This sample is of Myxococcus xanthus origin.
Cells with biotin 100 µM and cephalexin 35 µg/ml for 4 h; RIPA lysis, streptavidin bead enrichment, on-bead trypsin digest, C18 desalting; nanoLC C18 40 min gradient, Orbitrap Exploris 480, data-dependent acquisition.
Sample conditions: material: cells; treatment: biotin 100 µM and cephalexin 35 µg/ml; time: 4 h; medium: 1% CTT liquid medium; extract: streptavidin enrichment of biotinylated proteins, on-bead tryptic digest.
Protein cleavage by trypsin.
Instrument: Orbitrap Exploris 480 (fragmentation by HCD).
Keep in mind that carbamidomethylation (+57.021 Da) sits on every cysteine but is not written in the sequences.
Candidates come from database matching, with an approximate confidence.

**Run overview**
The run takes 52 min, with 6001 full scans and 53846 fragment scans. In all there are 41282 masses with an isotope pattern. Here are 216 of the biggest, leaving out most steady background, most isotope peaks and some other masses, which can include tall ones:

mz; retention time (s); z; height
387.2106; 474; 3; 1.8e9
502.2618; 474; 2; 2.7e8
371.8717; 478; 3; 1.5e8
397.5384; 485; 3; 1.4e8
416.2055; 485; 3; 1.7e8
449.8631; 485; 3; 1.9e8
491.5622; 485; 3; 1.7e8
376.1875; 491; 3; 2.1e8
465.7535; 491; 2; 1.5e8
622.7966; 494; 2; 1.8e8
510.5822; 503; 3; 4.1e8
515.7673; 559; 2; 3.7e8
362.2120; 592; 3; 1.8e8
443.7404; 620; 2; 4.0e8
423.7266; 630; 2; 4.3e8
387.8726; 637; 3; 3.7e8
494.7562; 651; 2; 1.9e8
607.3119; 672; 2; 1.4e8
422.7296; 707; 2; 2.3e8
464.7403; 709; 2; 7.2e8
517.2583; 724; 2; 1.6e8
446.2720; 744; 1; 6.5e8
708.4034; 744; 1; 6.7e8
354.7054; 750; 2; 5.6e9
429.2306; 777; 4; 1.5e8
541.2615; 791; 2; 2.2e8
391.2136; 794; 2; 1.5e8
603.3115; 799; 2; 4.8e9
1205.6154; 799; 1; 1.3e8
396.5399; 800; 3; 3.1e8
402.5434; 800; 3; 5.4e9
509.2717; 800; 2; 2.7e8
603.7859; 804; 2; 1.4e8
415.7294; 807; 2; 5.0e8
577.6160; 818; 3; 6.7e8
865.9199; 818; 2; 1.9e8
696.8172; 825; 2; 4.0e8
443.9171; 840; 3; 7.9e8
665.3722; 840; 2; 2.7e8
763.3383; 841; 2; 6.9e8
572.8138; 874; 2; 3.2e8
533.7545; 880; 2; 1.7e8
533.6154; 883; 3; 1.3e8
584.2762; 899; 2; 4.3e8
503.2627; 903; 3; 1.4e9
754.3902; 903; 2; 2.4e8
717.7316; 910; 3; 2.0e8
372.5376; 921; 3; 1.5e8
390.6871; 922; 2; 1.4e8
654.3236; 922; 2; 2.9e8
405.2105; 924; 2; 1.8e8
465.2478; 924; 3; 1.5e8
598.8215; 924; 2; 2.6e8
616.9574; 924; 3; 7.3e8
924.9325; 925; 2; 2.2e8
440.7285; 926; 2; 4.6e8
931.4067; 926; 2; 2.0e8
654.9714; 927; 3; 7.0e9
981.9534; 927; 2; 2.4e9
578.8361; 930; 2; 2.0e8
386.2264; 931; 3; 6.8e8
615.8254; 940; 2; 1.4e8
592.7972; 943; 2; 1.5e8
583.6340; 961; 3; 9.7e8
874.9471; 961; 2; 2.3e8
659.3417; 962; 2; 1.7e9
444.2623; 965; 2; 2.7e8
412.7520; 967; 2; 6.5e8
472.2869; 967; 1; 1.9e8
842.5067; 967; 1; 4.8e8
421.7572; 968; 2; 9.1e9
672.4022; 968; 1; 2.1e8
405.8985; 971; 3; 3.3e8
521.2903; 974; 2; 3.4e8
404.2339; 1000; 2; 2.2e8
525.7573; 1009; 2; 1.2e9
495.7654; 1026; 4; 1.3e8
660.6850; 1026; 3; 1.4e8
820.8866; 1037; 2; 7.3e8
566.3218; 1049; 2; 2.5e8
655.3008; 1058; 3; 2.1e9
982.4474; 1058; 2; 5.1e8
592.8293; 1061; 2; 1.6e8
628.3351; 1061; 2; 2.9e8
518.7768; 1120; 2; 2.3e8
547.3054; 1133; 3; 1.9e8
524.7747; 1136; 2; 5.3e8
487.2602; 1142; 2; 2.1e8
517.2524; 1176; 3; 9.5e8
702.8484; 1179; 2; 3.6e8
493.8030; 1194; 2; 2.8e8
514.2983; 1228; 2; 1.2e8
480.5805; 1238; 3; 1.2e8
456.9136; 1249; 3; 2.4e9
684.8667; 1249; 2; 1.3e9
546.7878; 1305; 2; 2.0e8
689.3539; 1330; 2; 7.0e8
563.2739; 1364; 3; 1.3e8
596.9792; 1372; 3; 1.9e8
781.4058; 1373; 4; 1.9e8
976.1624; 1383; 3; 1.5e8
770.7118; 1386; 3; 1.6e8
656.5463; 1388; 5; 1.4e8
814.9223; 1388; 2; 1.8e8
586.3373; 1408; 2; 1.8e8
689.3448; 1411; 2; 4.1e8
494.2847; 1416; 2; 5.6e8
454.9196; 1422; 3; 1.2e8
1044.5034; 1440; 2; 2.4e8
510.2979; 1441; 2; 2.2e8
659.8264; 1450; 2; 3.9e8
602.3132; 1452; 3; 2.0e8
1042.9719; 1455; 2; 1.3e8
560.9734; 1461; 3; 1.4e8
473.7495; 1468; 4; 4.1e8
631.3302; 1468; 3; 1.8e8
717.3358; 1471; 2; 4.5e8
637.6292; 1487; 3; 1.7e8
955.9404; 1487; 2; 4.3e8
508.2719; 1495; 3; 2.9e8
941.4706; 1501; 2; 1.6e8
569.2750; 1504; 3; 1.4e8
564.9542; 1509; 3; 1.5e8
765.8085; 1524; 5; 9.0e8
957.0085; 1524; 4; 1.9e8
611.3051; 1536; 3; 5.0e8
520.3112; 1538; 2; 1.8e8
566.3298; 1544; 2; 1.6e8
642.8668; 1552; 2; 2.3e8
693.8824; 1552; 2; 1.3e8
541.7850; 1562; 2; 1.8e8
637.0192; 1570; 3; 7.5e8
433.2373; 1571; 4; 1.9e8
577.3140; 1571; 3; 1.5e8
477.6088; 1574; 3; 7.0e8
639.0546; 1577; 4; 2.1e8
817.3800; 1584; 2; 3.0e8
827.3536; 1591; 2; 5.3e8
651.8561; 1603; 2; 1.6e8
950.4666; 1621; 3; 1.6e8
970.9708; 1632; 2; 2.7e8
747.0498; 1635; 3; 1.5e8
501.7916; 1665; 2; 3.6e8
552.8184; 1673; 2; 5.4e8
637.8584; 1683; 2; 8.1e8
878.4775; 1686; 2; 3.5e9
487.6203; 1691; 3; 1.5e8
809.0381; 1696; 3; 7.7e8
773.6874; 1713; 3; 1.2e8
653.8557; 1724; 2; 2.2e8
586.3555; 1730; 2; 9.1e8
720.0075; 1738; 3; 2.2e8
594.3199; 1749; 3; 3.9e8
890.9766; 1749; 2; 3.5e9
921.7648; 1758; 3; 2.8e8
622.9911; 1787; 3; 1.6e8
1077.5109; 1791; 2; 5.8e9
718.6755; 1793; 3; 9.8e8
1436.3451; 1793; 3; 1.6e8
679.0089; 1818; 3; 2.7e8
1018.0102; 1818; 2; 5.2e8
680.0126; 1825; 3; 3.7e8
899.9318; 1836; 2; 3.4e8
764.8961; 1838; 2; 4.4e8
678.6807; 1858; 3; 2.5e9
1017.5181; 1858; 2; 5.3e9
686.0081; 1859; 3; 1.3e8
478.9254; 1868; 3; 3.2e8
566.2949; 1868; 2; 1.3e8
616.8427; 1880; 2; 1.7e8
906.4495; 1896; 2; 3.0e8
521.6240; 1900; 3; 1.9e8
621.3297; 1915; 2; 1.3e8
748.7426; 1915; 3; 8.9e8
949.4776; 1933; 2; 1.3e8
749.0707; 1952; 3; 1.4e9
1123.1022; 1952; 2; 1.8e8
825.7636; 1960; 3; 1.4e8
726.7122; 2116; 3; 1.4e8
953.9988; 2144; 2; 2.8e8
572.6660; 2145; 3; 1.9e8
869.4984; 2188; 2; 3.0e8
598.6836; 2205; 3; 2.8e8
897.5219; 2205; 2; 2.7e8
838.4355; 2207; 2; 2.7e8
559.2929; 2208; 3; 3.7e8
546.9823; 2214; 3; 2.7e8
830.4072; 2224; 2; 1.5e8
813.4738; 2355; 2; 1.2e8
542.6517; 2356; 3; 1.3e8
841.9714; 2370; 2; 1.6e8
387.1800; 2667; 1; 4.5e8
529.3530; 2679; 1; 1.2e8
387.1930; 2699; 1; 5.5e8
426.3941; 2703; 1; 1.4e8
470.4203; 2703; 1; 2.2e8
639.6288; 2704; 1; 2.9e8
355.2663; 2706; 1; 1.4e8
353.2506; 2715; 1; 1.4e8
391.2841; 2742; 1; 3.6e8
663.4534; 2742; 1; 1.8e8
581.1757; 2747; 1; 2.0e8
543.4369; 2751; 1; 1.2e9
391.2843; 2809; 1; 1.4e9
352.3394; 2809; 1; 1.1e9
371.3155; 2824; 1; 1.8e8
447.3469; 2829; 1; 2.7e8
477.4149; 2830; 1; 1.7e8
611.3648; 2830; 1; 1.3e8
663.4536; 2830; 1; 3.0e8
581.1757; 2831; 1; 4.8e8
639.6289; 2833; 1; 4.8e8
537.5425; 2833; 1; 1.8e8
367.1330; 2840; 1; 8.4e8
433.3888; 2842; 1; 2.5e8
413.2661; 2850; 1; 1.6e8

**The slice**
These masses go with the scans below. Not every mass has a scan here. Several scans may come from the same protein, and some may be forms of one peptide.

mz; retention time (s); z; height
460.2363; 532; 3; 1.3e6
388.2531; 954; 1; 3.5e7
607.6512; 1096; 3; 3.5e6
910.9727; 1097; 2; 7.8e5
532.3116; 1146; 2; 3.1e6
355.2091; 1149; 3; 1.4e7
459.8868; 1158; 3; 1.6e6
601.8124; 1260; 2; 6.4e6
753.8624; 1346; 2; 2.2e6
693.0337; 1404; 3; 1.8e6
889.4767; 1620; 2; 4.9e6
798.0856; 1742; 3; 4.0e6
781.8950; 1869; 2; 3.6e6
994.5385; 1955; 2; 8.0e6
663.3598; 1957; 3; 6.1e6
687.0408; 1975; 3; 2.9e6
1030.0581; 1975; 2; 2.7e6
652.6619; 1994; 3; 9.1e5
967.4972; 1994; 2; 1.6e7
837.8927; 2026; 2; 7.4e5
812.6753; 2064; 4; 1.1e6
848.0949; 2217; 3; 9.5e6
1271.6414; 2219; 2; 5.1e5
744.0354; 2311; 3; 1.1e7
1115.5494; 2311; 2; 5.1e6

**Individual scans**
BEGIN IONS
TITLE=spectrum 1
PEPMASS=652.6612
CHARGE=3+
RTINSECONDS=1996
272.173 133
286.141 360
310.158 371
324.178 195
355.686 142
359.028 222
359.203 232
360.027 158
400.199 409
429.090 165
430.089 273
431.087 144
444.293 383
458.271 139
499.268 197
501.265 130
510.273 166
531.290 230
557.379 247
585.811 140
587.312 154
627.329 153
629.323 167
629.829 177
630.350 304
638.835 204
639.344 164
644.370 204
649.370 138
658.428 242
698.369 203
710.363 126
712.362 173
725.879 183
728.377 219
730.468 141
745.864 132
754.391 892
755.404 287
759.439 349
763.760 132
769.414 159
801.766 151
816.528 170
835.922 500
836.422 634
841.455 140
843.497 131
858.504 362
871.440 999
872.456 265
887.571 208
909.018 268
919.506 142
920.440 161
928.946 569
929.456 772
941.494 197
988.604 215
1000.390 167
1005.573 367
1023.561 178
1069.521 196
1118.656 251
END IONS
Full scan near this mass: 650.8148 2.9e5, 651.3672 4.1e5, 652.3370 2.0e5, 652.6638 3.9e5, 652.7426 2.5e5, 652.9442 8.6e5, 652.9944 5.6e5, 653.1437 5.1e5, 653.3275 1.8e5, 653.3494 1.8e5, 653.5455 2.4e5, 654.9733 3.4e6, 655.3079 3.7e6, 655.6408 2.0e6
Peaks accounted for: y(4) = 444.293, y(5) +L = 557.379, y(6) +T = 658.428, y(8) +NA = 843.497, y(13)++ = 725.879, y(14)++ +G = 754.391, y(15)++ +Y = 835.922, y(16)++ +A = 871.440, y(17)++ +D = 928.946, b(3) +VDA = 286.141, b(9) = 1000.390, y(17)-NH3++ = 920.440, y(15)++ 13C = 836.422, y(17)++ 13C = 929.456
ID: VDAYGEVDELNATLGLVR with a sodium ion in place of a proton (+21.982 Da); the site is not settled [0.45]; VDAYGEVDELNATIGLVR and a sodium ion in place of a proton (+21.982 Da), position not fixed by the fragments [0.45]
The I/L forms fit the peaks equally well.

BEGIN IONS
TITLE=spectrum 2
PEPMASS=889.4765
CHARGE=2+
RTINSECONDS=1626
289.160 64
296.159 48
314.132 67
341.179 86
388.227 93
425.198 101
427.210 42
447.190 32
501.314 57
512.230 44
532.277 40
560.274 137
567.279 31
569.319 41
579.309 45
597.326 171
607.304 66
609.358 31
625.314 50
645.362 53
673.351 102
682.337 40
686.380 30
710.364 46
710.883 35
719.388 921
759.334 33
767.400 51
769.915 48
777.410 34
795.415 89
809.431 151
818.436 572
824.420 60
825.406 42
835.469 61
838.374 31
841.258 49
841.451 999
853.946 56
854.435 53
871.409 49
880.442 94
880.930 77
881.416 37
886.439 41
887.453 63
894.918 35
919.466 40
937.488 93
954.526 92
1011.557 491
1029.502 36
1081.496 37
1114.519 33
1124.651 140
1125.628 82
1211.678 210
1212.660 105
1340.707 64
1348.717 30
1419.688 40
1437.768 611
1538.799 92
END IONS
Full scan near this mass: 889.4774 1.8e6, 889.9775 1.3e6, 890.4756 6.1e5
Peaks accounted for: y(2) +NR = 289.160, y(3) +V = 388.227, y(4) +I = 501.314, y(7) +PQD = 841.451, y(8) +L = 954.526, y(9) +G = 1011.557, y(10) +L = 1124.651, y(11) +S = 1211.678, y(12) +E = 1340.707, y(13) +P = 1437.768, y(13)++ = 719.388, y(14) +T = 1538.799, y(14)++ = 769.915, y(15)++ +P = 818.436, y(16)++ +A = 853.946, b(4) = 341.179, b(6) +PE = 567.279, b(8) +SL = 767.400, b(9) +G = 824.420, b(10) +L = 937.488, y(11)-H2O++ = 597.326, y(13)-NH3++ = 710.883, y(15)-H2O++ = 809.431, int. PTP = 296.159, int. PES = 314.132, int. PTPES = 512.230, int. PTPESL = 625.314
ID: AAPTPESLGLPQDIVNR [0.99]

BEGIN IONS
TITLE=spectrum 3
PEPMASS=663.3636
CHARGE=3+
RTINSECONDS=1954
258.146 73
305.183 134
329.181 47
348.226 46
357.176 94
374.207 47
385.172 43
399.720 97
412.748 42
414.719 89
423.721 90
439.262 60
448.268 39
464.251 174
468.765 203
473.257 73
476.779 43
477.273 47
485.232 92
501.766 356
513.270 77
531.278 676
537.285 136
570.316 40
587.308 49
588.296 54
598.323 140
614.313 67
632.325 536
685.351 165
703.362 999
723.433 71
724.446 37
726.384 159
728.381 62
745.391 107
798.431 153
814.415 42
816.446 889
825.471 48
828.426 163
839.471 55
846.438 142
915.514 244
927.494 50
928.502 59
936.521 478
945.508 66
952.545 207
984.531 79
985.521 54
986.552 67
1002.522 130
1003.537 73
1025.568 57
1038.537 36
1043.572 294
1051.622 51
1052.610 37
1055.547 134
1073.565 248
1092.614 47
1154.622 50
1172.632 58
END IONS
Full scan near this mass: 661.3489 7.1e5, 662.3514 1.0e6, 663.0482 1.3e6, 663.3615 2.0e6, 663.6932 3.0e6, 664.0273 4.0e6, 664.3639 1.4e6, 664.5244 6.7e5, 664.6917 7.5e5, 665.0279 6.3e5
Peaks accounted for: y(3) +GTK = 305.183, y(5) +PE = 531.278, y(6) +T = 632.325, y(7) +A = 703.362, y(8) +L = 816.446, y(9) +V = 915.514, y(10) +A = 986.552, y(11) +G = 1043.572, b(3) +LQD = 357.176, b(4) +Q = 485.232, b(5) +L = 598.323, b(6) +F = 745.391, b(7) +T = 846.438, b(8) +V = 945.508, b(9) +G = 1002.522, b(10) +A = 1073.565, b(11) +V = 1172.632, y(5)-H2O = 513.270, y(6)-H2O = 614.313, y(7)-H2O = 685.351, y(8)-H2O = 798.431, y(8)-H2O++ = 399.720, y(11)-H2O = 1025.568, b(7)-H2O = 828.426, b(8)-H2O = 927.494, b(10)-H2O = 1055.547, b(11)-H2O = 1154.622, a(3) = 329.181, int. TVG = 258.146, int. TPEG = 385.172, b(8)-H2O 13C = 928.502
ID: LQDQLFTVGAVLATPEGTK [0.99]

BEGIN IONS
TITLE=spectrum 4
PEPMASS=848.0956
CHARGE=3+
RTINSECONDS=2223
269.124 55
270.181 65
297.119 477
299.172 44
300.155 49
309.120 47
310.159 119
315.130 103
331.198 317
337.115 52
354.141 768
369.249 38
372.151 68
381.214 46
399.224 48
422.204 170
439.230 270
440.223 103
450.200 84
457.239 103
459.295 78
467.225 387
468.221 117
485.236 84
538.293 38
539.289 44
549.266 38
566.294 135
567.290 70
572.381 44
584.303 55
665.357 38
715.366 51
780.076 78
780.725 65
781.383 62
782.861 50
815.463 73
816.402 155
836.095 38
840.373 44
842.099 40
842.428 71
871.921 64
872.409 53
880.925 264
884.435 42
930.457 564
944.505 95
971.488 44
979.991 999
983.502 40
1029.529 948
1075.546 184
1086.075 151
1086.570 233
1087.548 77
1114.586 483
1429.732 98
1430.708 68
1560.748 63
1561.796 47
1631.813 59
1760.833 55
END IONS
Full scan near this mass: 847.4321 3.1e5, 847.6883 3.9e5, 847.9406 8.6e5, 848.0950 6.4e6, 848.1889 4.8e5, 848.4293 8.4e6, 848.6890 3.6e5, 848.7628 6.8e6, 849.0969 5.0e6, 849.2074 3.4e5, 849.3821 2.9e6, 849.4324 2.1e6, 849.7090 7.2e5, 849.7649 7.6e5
Peaks accounted for: y(3) +SPK = 331.198, y(4) +K = 459.295, y(5) +L = 572.381, y(7) +NE = 815.463, y(8) +E = 944.505, y(9) +M = 1075.546, y(10) +K[Biotin] = 1429.732, y(10)++ = 715.366, y(11) +M = 1560.748, y(12) +A = 1631.813, y(12)++ = 816.402, y(13) +E = 1760.833, y(13)++ = 880.925, y(14)++ +V = 930.457, y(15)++ +V = 979.991, y(16)++ +V = 1029.529, y(17)++ +L = 1086.075, y(18)++ +G = 1114.586, b(3) +EGQ = 315.130, b(4) +G = 372.151, b(5) +L = 485.236, b(6) +V = 584.303, y(7)-H2O++ = 399.224, y(13)-H2O++ = 871.921, y(13)-NH3++ = 872.409, y(15)-NH3++ = 971.488, b(3)-H2O = 297.119, b(4)-H2O = 354.141, b(5)-H2O = 467.225, b(6)-H2O = 566.294, b(7)-H2O = 665.357, a(5) = 457.239, precursor-H2O+++ = 842.099, precursor-NH3+++ = 842.428, int. GLV = 270.181, int. QGL = 299.172, int. VEA = 300.155, int. GLVV = 369.249, y(17)++ 13C = 1086.570
ID: EGQGLVVVEAMK[Biotin]MENELKSPK [0.90]

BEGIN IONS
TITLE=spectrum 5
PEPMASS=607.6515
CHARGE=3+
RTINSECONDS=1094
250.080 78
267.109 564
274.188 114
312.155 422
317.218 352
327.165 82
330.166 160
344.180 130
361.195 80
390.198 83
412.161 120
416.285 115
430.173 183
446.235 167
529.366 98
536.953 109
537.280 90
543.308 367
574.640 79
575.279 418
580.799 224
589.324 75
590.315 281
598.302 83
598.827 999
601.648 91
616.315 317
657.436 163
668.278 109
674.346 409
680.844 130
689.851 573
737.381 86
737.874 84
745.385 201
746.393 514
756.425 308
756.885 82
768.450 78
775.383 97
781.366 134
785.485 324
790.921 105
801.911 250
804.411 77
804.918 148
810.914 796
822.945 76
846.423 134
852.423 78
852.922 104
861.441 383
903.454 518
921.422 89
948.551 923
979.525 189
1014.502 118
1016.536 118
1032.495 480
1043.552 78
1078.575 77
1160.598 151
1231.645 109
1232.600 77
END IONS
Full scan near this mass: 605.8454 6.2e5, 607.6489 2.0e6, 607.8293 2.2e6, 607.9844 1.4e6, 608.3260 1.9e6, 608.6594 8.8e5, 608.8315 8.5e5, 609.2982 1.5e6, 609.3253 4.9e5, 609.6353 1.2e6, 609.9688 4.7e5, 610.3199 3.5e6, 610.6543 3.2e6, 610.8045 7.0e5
Peaks accounted for: y(4) = 446.235, y(5) +E = 575.279, y(6) +V = 674.346, y(7) +A = 745.385, y(8) +T = 846.423, y(9) +G = 903.454, y(10) +E = 1032.495, y(11) +K = 1160.598, y(11)++ = 580.799, y(12)++ +A = 616.315, y(13)++ +F = 689.851, y(14)++ +L = 746.393, y(15)++ +E = 810.914, y(16)++ +T = 861.441, b(3) +VTE = 330.166, b(5) +LF = 590.315, y(13)-H2O++ = 680.844, y(14)-H2O++ = 737.381, y(14)-NH3++ = 737.874, y(15)-H2O++ = 801.911, y(16)-H2O++ = 852.423, y(16)-NH3++ = 852.922, b(3)-H2O = 312.155, precursor-H2O+++ = 601.648, int. TEL = 344.180
ID: VTELFAKEGTAVENNAK [0.99]
Another precursor seems to contribute: EHYQQLVGLK/2 at m/z 607.83, with b(2) = 267.109, y(3) = 317.218, y(4) = 416.285, b(3) = 430.173, y(7) = 785.485, y(8) = 948.551

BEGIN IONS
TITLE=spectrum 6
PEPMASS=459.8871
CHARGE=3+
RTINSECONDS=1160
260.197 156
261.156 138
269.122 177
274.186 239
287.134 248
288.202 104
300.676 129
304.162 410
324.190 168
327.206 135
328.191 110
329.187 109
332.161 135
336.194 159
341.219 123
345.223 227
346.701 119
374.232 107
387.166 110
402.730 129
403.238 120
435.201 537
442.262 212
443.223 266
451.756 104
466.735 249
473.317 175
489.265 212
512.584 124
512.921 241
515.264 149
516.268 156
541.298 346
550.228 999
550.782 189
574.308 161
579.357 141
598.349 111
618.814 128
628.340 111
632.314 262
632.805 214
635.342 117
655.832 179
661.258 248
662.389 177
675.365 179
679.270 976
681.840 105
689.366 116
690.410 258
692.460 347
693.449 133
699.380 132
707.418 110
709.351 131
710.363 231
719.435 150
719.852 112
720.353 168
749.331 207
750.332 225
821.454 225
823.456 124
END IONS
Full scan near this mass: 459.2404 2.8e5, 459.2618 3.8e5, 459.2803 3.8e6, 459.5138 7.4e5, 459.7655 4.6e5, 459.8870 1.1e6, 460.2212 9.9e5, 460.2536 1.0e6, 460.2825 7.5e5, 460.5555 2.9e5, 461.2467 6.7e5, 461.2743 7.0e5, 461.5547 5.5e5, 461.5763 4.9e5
Peaks accounted for: y(2) +ER = 304.162, y(3) +M = 435.201, y(4) +D = 550.228, y(5) +E = 679.270, b(4) = 442.262, b(5) +W = 628.340, b(6) +A = 699.380, y(2)-NH3 = 287.134, y(5)-H2O = 661.258, int. AEW = 387.166
ID: LKAEWAEDMER [0.99]

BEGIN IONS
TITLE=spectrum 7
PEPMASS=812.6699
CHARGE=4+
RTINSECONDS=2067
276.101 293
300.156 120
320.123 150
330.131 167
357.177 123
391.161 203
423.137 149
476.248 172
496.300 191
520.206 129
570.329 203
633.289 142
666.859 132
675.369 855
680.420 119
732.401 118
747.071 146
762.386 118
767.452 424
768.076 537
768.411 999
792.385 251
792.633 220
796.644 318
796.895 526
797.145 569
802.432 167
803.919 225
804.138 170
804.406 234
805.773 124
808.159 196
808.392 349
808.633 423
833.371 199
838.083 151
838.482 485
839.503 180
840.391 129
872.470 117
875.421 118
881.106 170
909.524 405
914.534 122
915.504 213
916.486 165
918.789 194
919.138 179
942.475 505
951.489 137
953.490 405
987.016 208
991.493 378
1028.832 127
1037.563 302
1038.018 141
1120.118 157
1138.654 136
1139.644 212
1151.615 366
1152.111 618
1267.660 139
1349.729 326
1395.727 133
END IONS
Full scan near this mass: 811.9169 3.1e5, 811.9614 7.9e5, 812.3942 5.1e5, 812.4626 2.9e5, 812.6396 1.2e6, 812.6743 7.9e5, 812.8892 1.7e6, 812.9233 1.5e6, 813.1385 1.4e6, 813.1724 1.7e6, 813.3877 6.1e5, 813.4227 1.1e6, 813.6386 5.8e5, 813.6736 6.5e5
Peaks accounted for: y(4) = 496.300, y(6) +AL = 680.420, y(7) +S = 767.452, y(9) +AA = 909.524, y(14) = 1349.729, y(14)++ = 675.369, y(22)++ = 1151.615, y(22)+++ = 768.076, y(23)+++ +L = 805.773, y(25)+++ +AE = 872.470, b(3) +AID = 300.156, b(4) +G = 357.177, b(6) +FE = 633.289, b(8) +AE = 833.371, y(14)-NH3++ = 666.859, int. DGF = 320.123, int. EAE = 330.131, y(22)+++ 13C = 768.411, y(22)++ 13C = 1152.111
ID: AIDGFEAELPPM[Oxidation]THFILPGGTQAASALHLAR [0.90]

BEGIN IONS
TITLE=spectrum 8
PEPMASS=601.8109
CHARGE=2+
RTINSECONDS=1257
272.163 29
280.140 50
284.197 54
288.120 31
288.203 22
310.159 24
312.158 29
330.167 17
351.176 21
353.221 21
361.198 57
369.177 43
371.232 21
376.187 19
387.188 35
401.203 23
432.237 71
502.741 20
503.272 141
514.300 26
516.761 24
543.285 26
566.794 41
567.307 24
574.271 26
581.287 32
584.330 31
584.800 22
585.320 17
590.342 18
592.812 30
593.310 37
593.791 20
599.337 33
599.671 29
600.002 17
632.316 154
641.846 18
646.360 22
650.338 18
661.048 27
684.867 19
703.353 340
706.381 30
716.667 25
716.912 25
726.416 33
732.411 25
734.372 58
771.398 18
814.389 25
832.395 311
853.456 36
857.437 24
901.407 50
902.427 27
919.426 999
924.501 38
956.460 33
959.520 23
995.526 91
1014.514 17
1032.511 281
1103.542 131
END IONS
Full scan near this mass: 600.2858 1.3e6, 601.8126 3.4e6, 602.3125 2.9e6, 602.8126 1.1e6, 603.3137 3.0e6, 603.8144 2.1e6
Peaks accounted for: y(2) +WR = 361.198, y(3) +A = 432.237, y(4) +A = 503.272, y(5) +E = 632.316, y(6) +A = 703.353, y(7) +E = 832.395, y(8) +S = 919.426, y(9) +I = 1032.511, y(9)++ = 516.761, y(10) +A = 1103.542, b(3) +VAI = 284.197, b(4) +S = 371.232, y(7)-H2O = 814.389, b(4)-H2O = 353.221, precursor-H2O++ = 592.812, int. AIS = 272.163, int. SEA = 288.120, int. ISE-H2O = 312.158, int. ISE = 330.167, int. AISE = 401.203, precursor-H2O++ 13C = 593.310
ID: VAISEAEAAWR [0.99]

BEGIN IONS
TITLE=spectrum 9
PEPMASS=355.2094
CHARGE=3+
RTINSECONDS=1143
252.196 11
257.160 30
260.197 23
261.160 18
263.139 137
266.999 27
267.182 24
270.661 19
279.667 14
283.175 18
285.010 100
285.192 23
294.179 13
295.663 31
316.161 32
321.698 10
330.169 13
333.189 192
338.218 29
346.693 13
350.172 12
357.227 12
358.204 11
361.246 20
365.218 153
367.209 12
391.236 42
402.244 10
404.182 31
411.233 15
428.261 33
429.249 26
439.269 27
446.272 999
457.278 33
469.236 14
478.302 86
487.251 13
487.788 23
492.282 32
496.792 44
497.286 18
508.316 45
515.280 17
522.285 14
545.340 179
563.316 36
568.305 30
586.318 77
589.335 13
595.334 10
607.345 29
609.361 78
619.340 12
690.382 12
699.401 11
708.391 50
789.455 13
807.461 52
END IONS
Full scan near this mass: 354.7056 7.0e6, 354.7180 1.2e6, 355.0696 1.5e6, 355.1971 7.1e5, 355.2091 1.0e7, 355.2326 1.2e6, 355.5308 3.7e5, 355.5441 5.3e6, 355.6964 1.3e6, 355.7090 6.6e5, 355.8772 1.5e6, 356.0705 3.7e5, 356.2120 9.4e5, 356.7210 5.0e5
Peaks accounted for: y(3) +FAK = 365.218, y(4) +L = 478.302, y(5) +E = 607.345, y(6) +T = 708.391, y(7) +V = 807.461, y(9)++ +GK = 496.792, b(3) +AGK = 257.160, b(5) +VT = 457.278, b(6) +E = 586.318, b(7) +L = 699.401, y(5)-H2O = 589.335, y(5)-NH3++ = 295.663, y(6)-H2O = 690.382, y(7)-H2O = 789.455, y(9)-H2O++ = 487.788, b(4)-H2O = 338.218, b(5)-H2O = 439.269, b(6)-H2O = 568.305, int. GKV = 285.192
ID: AGKVTELFAK [0.99]

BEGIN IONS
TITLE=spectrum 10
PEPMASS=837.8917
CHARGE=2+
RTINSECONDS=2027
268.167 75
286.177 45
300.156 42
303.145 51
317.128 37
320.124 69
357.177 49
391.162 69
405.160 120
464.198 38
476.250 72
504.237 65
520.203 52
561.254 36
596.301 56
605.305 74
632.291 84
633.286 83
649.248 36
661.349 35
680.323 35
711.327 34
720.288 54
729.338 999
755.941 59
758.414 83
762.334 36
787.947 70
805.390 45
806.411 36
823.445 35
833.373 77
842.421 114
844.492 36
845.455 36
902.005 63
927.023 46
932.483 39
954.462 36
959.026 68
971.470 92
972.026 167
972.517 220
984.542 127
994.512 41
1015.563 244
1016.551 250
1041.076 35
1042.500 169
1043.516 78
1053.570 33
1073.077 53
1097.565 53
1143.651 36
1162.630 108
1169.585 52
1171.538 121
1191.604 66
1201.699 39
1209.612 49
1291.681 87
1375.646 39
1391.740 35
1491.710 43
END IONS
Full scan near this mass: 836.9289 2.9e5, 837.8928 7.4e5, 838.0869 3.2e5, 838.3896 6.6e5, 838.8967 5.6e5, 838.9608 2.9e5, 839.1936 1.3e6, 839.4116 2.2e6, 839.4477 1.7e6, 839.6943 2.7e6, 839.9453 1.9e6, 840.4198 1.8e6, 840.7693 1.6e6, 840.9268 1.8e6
Relative to scan 7, this peptide measures about 1572.88 Da lighter. Shared peaks include scan 7's b(3), b(4), b(6) and b(8).
Peaks accounted for: y(2) +HF = 303.145, y(5) +PMT = 632.291, y(6) +P = 729.338, y(7) +L = 842.421, y(8) +E = 971.470, y(9) +A = 1042.500, y(10) +E = 1171.538, y(12) +GF = 1375.646, b(3) +AID = 300.156, b(4) +G = 357.177, b(5) +F = 504.237, b(6) +E = 633.286, b(8) +AE = 833.373, b(10) +LP = 1043.516, y(6)-H2O = 711.327, b(14)-H2O = 1491.710, a(5) = 476.250, int. DGF = 320.124
ID: AIDGFEAELPPMTHF [0.99]

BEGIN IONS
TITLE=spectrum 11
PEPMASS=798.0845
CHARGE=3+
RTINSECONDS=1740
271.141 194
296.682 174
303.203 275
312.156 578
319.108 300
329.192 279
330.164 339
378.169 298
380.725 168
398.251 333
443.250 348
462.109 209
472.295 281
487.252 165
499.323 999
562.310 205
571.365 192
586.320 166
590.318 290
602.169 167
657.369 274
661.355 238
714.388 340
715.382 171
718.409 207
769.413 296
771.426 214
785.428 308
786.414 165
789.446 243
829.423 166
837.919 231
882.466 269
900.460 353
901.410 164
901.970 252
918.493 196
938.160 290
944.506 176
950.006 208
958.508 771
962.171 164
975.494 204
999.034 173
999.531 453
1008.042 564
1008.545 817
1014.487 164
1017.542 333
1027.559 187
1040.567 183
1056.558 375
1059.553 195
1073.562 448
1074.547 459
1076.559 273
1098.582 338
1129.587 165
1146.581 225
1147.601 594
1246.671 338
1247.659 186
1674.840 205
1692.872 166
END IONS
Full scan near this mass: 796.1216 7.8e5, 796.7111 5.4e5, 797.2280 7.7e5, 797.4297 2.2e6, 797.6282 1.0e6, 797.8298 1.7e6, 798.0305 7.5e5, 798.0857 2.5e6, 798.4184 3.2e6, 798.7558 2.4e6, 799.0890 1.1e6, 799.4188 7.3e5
Relative to scan 5, this peptide measures about 571.30 Da heavier. Shared peaks include that scan's b(3) and b(5). Moved by the same mass, divided by the ion's charge: scan 5's y(4) to 1017.542 (y(9) here), y(5) to 1146.581 (y(10) here), y(13)++ to 975.494 (y(18)++ here).
Peaks accounted for: y(3) +MVE = 378.169, y(6) +KLV = 718.409, y(9) +NNA = 1017.542, y(10) +E = 1146.581, y(18)++ = 975.494, b(3) +VTE = 330.164, b(4) +L = 443.250, b(5) +F = 590.318, b(6) +A = 661.355, b(7) +K = 789.446, b(8) +E = 918.493, b(10) +GT = 1076.559, b(11) +A = 1147.601, b(12) +V = 1246.671, b(16) = 1674.840, b(16)++ = 837.919, b(17)++ +K = 901.970, b(18)++ +L = 958.508, b(19)++ +V = 1008.042, b(20)++ +M = 1073.562, y(9)-H2O = 999.531, b(3)-H2O = 312.156, b(11)-H2O = 1129.587, b(18)-NH3++ = 950.006, b(19)-H2O++ = 999.034, int. KLVM = 472.295, b(19)++ 13C = 1008.545
ID: VTELFAKEGTAVENNAKLVMVE [0.99]

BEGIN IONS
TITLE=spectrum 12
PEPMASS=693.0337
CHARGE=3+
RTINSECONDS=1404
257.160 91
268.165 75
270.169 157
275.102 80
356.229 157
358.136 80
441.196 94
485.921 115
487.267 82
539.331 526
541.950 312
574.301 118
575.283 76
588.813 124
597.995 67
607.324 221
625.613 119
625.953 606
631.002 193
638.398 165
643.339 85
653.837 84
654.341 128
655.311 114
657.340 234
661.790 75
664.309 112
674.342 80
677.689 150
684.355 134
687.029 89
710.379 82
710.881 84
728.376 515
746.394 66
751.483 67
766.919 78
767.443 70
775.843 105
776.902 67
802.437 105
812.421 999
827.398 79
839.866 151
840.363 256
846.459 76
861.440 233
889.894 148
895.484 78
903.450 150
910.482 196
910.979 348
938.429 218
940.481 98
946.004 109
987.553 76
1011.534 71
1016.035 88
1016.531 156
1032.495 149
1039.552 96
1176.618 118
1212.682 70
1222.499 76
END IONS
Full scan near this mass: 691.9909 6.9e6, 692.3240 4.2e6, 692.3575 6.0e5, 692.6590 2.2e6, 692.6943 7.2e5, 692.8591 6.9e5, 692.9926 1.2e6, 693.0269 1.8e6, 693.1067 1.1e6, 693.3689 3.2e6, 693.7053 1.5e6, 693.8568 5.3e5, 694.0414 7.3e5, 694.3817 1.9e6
Against scan 5, this peptide measures about 256.15 Da heavier. The peaks in common include scan 5's y(5), y(6), y(9), y(10), y(14)++ and y(16)++. Moved by the same mass: that scan's b(5) to 846.459 (b(8) here).
Peaks accounted for: y(5) = 575.283, y(6) +V = 674.342, y(9) +GTA = 903.450, y(10) +E = 1032.495, y(14)++ = 746.394, y(16)++ +TE = 861.440, y(17)++ +V = 910.979, b(3) +AGK = 257.160, b(4) +V = 356.229, b(8) = 846.459, b(12)-H2O++ = 607.324, precursor-H2O+++ = 687.029
ID: AGKVTELFAKEGTAVENNAK [0.90]

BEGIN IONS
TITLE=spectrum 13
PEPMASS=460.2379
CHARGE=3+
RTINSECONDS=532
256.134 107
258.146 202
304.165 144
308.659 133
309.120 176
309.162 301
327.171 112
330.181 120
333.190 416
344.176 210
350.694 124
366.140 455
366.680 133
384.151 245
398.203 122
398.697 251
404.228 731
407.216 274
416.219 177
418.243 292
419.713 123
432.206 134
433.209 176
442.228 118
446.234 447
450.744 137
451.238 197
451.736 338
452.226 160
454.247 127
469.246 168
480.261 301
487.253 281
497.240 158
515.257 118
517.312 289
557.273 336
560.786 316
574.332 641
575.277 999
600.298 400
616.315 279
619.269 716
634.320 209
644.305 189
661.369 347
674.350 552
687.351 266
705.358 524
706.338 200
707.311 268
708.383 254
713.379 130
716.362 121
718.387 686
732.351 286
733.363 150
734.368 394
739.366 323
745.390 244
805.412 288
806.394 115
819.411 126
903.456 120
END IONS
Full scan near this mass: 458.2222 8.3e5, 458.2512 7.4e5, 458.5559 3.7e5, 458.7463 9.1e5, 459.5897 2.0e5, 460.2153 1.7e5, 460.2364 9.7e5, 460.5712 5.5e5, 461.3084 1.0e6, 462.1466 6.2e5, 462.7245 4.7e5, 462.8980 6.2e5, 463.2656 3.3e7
Compared with scan 5, the neutral mass is about 442.24 Da lighter. Shared peaks include scan 5's y(4), y(5), y(6), y(7), y(9) and y(12)++.
Peaks accounted for: y(4) = 446.234, y(5) +E = 575.277, y(6) +V = 674.350, y(7) +A = 745.390, y(9) +GT = 903.456, y(9)++ = 452.226, y(12)++ +AKE = 616.315, b(6) = 634.320, b(7) +A = 705.358, y(5)-H2O = 557.273, b(3)-NH3 = 330.181, b(5)-H2O = 515.257, b(6)-H2O++ = 308.659, b(7)-H2O = 687.351, b(7)-H2O++ = 344.176
ID: FAKEGTAVENNAK [0.99]

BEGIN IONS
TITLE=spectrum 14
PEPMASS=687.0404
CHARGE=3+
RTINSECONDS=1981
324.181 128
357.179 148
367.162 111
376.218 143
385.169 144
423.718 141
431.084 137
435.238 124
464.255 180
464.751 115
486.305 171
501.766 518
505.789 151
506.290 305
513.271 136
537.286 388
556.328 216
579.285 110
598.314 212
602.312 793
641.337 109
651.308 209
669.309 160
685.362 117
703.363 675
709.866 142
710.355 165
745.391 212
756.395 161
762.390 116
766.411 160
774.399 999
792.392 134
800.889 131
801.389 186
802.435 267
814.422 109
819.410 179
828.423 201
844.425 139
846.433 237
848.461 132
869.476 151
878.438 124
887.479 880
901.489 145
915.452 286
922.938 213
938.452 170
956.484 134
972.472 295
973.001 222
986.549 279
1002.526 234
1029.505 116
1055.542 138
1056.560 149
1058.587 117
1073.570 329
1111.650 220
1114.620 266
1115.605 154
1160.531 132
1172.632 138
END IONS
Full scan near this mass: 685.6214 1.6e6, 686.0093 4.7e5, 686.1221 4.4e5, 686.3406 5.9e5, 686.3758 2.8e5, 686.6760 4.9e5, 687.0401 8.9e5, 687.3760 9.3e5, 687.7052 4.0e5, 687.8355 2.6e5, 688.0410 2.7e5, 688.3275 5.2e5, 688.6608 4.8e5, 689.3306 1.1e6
Compared with scan 3, the neutral mass is about 71.03 Da heavier. Recurring here: scan 3's b(3), b(5), b(6), b(7), b(9), b(10) and b(11). Moved by the same mass: that scan's y(3) to 376.218 (y(4) here), y(5) to 602.312 (y(6) here), y(6) to 703.363 (y(7) here), y(7) to 774.399 (y(8) here), y(8) to 887.479 (y(9) here).
Peaks accounted for: y(4) = 376.218, y(6) +PE = 602.312, y(7) +T = 703.363, y(8) +A = 774.399, y(9) +L = 887.479, y(10) +V = 986.549, y(12) +GA = 1114.620, b(3) +LQD = 357.179, b(5) +QL = 598.314, b(6) +F = 745.391, b(7) +T = 846.433, b(9) +VG = 1002.526, b(10) +A = 1073.570, b(11) +V = 1172.632, y(7)-H2O = 685.362, y(8)-H2O = 756.395, y(9)-H2O = 869.476, y(9)-H2O++ = 435.238, b(7)-H2O = 828.423, b(10)-H2O = 1055.542, int. TPEG = 385.169
ID: LQDQLFTVGAVLATPEGTKA [0.99]

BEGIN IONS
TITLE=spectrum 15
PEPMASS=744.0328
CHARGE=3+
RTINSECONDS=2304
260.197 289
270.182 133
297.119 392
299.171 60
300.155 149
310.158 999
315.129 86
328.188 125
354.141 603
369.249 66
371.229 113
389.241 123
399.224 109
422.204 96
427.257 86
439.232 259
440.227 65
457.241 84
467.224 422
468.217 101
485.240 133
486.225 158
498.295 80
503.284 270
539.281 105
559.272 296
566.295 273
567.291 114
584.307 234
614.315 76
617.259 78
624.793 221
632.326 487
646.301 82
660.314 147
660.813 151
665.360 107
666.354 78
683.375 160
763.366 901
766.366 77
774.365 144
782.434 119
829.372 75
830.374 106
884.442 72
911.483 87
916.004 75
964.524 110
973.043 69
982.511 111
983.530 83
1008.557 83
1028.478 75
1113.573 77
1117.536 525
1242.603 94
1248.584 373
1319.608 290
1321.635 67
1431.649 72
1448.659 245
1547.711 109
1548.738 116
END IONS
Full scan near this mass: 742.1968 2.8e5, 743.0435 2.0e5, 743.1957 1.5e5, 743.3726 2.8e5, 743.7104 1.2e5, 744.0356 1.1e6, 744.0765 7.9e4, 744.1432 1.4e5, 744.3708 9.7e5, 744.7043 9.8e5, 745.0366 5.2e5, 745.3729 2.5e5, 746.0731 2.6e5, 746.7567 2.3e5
Against scan 4, the neutral mass is about 312.19 Da lighter. The peaks in common include that scan's b(3), b(5) and b(6). Shifted by that mass: that scan's y(5) to 260.197 (y(2) here), y(7) to 503.284 (y(4) here), y(8) to 632.326 (y(5) here), y(9) to 763.366 (y(6) here), y(10) to 1117.536 (y(7) here).
Peaks accounted for: y(2) +LK = 260.197, y(3) +E = 389.241, y(4) +N = 503.284, y(5) +E = 632.326, y(6) +M = 763.366, y(7) +K[Biotin] = 1117.536, y(7)++ = 559.272, y(8) +M = 1248.584, y(8)++ = 624.793, y(9) +A = 1319.608, y(9)++ = 660.314, y(10) +E = 1448.659, y(11) +V = 1547.711, y(11)++ = 774.365, b(3) +EGQ = 315.129, b(5) +GL = 485.240, b(6) +V = 584.307, b(7) +V = 683.375, b(8) +V = 782.434, b(9) +E = 911.483, b(10) +A = 982.511, b(11) +M = 1113.573, y(3)-H2O = 371.229, y(5)-H2O = 614.315, y(10)-NH3 = 1431.649, b(3)-H2O = 297.119, b(4)-H2O = 354.141, b(5)-H2O = 467.224, b(5)-NH3 = 468.217, b(6)-H2O = 566.295, b(7)-H2O = 665.360, b(7)-NH3 = 666.354, b(10)-H2O = 964.524, a(5) = 457.241, int. GLV = 270.182, int. QGL = 299.171, int. VEA = 300.155, int. VVE = 328.188, int. GLVV = 369.249, int. VVEA = 399.224, int. VVVE = 427.257, int. MK[Biotin]M = 617.259, y(9)++ 13C = 660.813
ID: EGQGLVVVEAMK[Biotin]MENELK [0.90]

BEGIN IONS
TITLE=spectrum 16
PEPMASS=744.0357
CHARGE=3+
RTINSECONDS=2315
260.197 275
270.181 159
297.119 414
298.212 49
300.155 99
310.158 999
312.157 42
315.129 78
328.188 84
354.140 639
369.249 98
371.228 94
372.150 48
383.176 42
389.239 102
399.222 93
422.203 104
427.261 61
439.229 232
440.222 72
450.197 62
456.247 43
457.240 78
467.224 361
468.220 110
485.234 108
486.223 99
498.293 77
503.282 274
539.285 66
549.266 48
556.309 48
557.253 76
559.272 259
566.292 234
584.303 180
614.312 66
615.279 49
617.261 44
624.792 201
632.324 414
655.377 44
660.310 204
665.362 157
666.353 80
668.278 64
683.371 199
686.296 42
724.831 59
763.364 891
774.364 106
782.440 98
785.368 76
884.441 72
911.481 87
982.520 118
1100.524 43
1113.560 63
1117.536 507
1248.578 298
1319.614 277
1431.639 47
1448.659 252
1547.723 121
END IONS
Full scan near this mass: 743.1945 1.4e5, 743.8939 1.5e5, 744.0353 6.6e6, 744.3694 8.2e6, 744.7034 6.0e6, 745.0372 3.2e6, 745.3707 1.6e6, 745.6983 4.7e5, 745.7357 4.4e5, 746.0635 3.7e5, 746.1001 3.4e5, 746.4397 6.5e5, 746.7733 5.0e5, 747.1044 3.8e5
The same precursor as scan 15 and at about the same time. The peaks in common include that scan's y(7)++, y(8), y(8)++, y(9), y(9)++, y(10), y(11) and y(11)++.
Peaks accounted for: y(2) +LK = 260.197, y(3) +E = 389.239, y(4) +N = 503.282, y(5) +E = 632.324, y(6) +M = 763.364, y(7) +K[Biotin] = 1117.536, y(7)++ = 559.272, y(8) +M = 1248.578, y(8)++ = 624.792, y(9) +A = 1319.614, y(9)++ = 660.310, y(10) +E = 1448.659, y(10)++ = 724.831, y(11) +V = 1547.723, y(11)++ = 774.364, b(3) +EGQ = 315.129, b(4) +G = 372.150, b(5) +L = 485.234, b(6) +V = 584.303, b(7) +V = 683.371, b(8) +V = 782.440, b(9) +E = 911.481, b(10) +A = 982.520, b(11) +M = 1113.560, y(3)-H2O = 371.228, y(5)-H2O = 614.312, y(10)-NH3 = 1431.639, b(3)-H2O = 297.119, b(4)-H2O = 354.140, b(5)-H2O = 467.224, b(6)-H2O = 566.292, b(7)-H2O = 665.362, a(5) = 457.240, a(6) = 556.309, a(7) = 655.377, int. GLV = 270.181, int. VVV = 298.212, int. VEA = 300.155, int. VVE = 328.188, int. GLVV = 369.249, int. VVEA = 399.222, int. MK[Biotin] = 486.223, int. AMK[Biotin] = 557.253, int. MK[Biotin]M = 617.261, int. EAMK[Biotin] = 686.296
ID: EGQGLVVVEAMK[Biotin]MENELK [0.90]

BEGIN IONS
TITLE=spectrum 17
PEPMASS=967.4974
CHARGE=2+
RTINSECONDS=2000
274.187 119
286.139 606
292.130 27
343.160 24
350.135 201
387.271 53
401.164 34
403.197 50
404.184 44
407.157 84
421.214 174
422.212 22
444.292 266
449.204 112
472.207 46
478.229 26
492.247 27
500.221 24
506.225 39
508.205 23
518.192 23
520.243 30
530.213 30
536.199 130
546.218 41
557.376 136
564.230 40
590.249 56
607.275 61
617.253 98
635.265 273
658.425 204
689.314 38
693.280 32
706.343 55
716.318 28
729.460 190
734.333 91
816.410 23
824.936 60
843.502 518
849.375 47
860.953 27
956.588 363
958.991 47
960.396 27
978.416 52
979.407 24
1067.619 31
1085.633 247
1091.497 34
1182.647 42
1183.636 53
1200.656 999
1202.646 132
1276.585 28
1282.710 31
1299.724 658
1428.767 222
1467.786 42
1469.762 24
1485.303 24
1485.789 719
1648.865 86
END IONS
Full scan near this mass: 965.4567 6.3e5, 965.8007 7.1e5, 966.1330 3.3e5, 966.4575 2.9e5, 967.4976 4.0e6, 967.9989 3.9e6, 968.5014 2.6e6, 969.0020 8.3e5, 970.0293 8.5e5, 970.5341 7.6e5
Peaks accounted for: y(2) +VR = 274.187, y(3) +L = 387.271, y(4) +G = 444.292, y(5) +L = 557.376, y(6) +T = 658.425, y(7) +A = 729.460, y(8) +N = 843.502, y(9) +L = 956.588, y(10) +E = 1085.633, y(11) +D = 1200.656, y(12) +V = 1299.724, y(13) +E = 1428.767, y(14) +G = 1485.789, y(15) +Y = 1648.865, y(15)++ = 824.936, b(3) +VDA = 286.139, b(4) +Y = 449.204, b(5) +G = 506.225, b(6) +E = 635.265, b(7) +V = 734.333, b(9) +DE = 978.416, b(10) +L = 1091.497, y(10)-H2O = 1067.619, y(11)-H2O = 1182.647, y(11)-NH3 = 1183.636, y(12)-NH3 = 1282.710, y(14)-H2O = 1467.786, y(15)-NH3++ = 816.410, b(6)-H2O = 617.253, b(7)-H2O = 716.318, b(9)-H2O = 960.396, a(5) = 478.229, a(6) = 607.275, a(7) = 706.343, precursor-NH3++ = 958.991, int. AYG = 292.130, int. DAY = 350.135, int. GEVD = 401.164, int. DAYG = 407.157
ID: VDAYGEVDELNATLGLVR [0.50]; VDAYGEVDELNATIGLVR [0.50]
The I/L forms fit the peaks equally well.

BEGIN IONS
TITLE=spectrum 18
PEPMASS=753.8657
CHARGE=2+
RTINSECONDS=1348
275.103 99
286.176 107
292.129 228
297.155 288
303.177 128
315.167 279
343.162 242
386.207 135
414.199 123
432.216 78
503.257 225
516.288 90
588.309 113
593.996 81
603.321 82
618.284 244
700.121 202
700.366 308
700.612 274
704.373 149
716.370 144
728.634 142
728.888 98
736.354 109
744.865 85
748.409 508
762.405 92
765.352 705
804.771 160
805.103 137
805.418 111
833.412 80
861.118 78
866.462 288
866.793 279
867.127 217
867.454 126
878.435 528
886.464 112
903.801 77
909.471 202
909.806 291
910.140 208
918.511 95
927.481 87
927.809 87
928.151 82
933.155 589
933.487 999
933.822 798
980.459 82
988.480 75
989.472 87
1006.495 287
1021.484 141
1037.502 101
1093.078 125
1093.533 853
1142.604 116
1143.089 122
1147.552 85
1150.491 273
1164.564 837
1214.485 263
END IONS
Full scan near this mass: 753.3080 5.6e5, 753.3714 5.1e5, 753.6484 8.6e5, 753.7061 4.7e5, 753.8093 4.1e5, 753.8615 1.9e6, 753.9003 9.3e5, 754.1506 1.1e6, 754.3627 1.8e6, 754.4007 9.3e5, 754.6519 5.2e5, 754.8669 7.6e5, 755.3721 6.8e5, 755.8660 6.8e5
Peaks accounted for: y(2) +QR = 303.177, y(3) +E = 432.216, y(4) +A = 503.257, y(5) +D = 618.284, y(6) +F = 765.352, y(7) +I = 878.435, y(8) +Q = 1006.495, y(9) +S = 1093.533, y(10) +A = 1164.564, b(4) = 343.162, b(5) +A = 414.199, y(8)-H2O = 988.480, y(8)-NH3 = 989.472, a(4) = 315.167
ID: ADGVASQIFDAEQR [0.99]

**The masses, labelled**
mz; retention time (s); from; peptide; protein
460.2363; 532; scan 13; FAKEGTAVENNAK; Biotin/lipoic acid binding domain protein (Q1DDA3)
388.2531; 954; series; likely a PEG-type polymer or detergent, one of a series with steps of C2H4O; -
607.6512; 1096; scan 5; VTELFAKEGTAVENNAK; Biotin/lipoic acid binding domain protein (Q1DDA3)
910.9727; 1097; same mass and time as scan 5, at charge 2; VTELFAKEGTAVENNAK; Biotin/lipoic acid binding domain protein (Q1DDA3)
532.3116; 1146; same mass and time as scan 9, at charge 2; AGKVTELFAK; Biotin/lipoic acid binding domain protein (Q1DDA3)
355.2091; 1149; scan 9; AGKVTELFAK; Biotin/lipoic acid binding domain protein (Q1DDA3)
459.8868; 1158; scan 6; LKAEWAEDMER; Corrinoid adenosyltransferase (Q1CZU5)
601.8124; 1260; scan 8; VAISEAEAAWR; Chromosome segregation protein SMC (Q1D6I0)
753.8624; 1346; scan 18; ADGVASQIFDAEQR; Chromosome segregation protein SMC (Q1D6I0)
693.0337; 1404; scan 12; AGKVTELFAKEGTAVENNAK; Biotin/lipoic acid binding domain protein (Q1DDA3)
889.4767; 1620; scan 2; AAPTPESLGLPQDIVNR; Chromosome segregation protein SMC (Q1D6I0)
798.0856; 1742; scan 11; VTELFAKEGTAVENNAKLVMVE; Biotin/lipoic acid binding domain protein (Q1DDA3)
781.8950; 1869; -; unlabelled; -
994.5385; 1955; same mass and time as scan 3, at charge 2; LQDQLFTVGAVLATPEGTK; Corrinoid adenosyltransferase (Q1CZU5)
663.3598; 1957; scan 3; LQDQLFTVGAVLATPEGTK; Corrinoid adenosyltransferase (Q1CZU5)
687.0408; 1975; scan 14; LQDQLFTVGAVLATPEGTKA; Corrinoid adenosyltransferase (Q1CZU5)
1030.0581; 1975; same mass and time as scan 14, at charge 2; LQDQLFTVGAVLATPEGTKA; Corrinoid adenosyltransferase (Q1CZU5)
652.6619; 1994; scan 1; VDAYGEVDELNATLGLVR + a sodium ion in place of a proton (+21.982 Da) (site open) (I or L uncertain); Corrinoid adenosyltransferase (Q1CZU5)
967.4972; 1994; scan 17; VDAYGEVDELNATLGLVR (I or L uncertain); Corrinoid adenosyltransferase (Q1CZU5)
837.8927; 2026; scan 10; AIDGFEAELPPMTHF; Corrinoid adenosyltransferase (Q1CZU5)
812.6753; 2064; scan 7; AIDGFEAELPPM[Oxidation]THFILPGGTQAASALHLAR; Corrinoid adenosyltransferase (Q1CZU5)
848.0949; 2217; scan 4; EGQGLVVVEAMK[Biotin]MENELKSPK; Biotin/lipoic acid binding domain protein (Q1DDA3)
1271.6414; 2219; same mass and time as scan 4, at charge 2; EGQGLVVVEAMK[Biotin]MENELKSPK; Biotin/lipoic acid binding domain protein (Q1DDA3)
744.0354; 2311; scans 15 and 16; EGQGLVVVEAMK[Biotin]MENELK; Biotin/lipoic acid binding domain protein (Q1DDA3)
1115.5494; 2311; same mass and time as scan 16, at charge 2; EGQGLVVVEAMK[Biotin]MENELK; Biotin/lipoic acid binding domain protein (Q1DDA3)

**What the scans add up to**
- Scans 1, 3, 6, 7, 10, 14 and 17: 6 peptides of Corrinoid adenosyltransferase (MXAN_5941, Q1CZU5). These scans cover residues 28-45, 60-79 and 86-127 of its 186 residues.
- Scans 2, 8 and 18: 3 peptides of Chromosome segregation protein SMC (MXAN_3550, Q1D6I0). These scans cover residues 204-217 and 226-253 of its 633 residues.
- Scans 4, 5, 9, 11, 12, 13, 15 and 16: 7 peptides of Biotin/lipoic acid binding domain protein (MXAN_1110, Q1DDA3). These scans cover residues 124-169 of its 169 residues.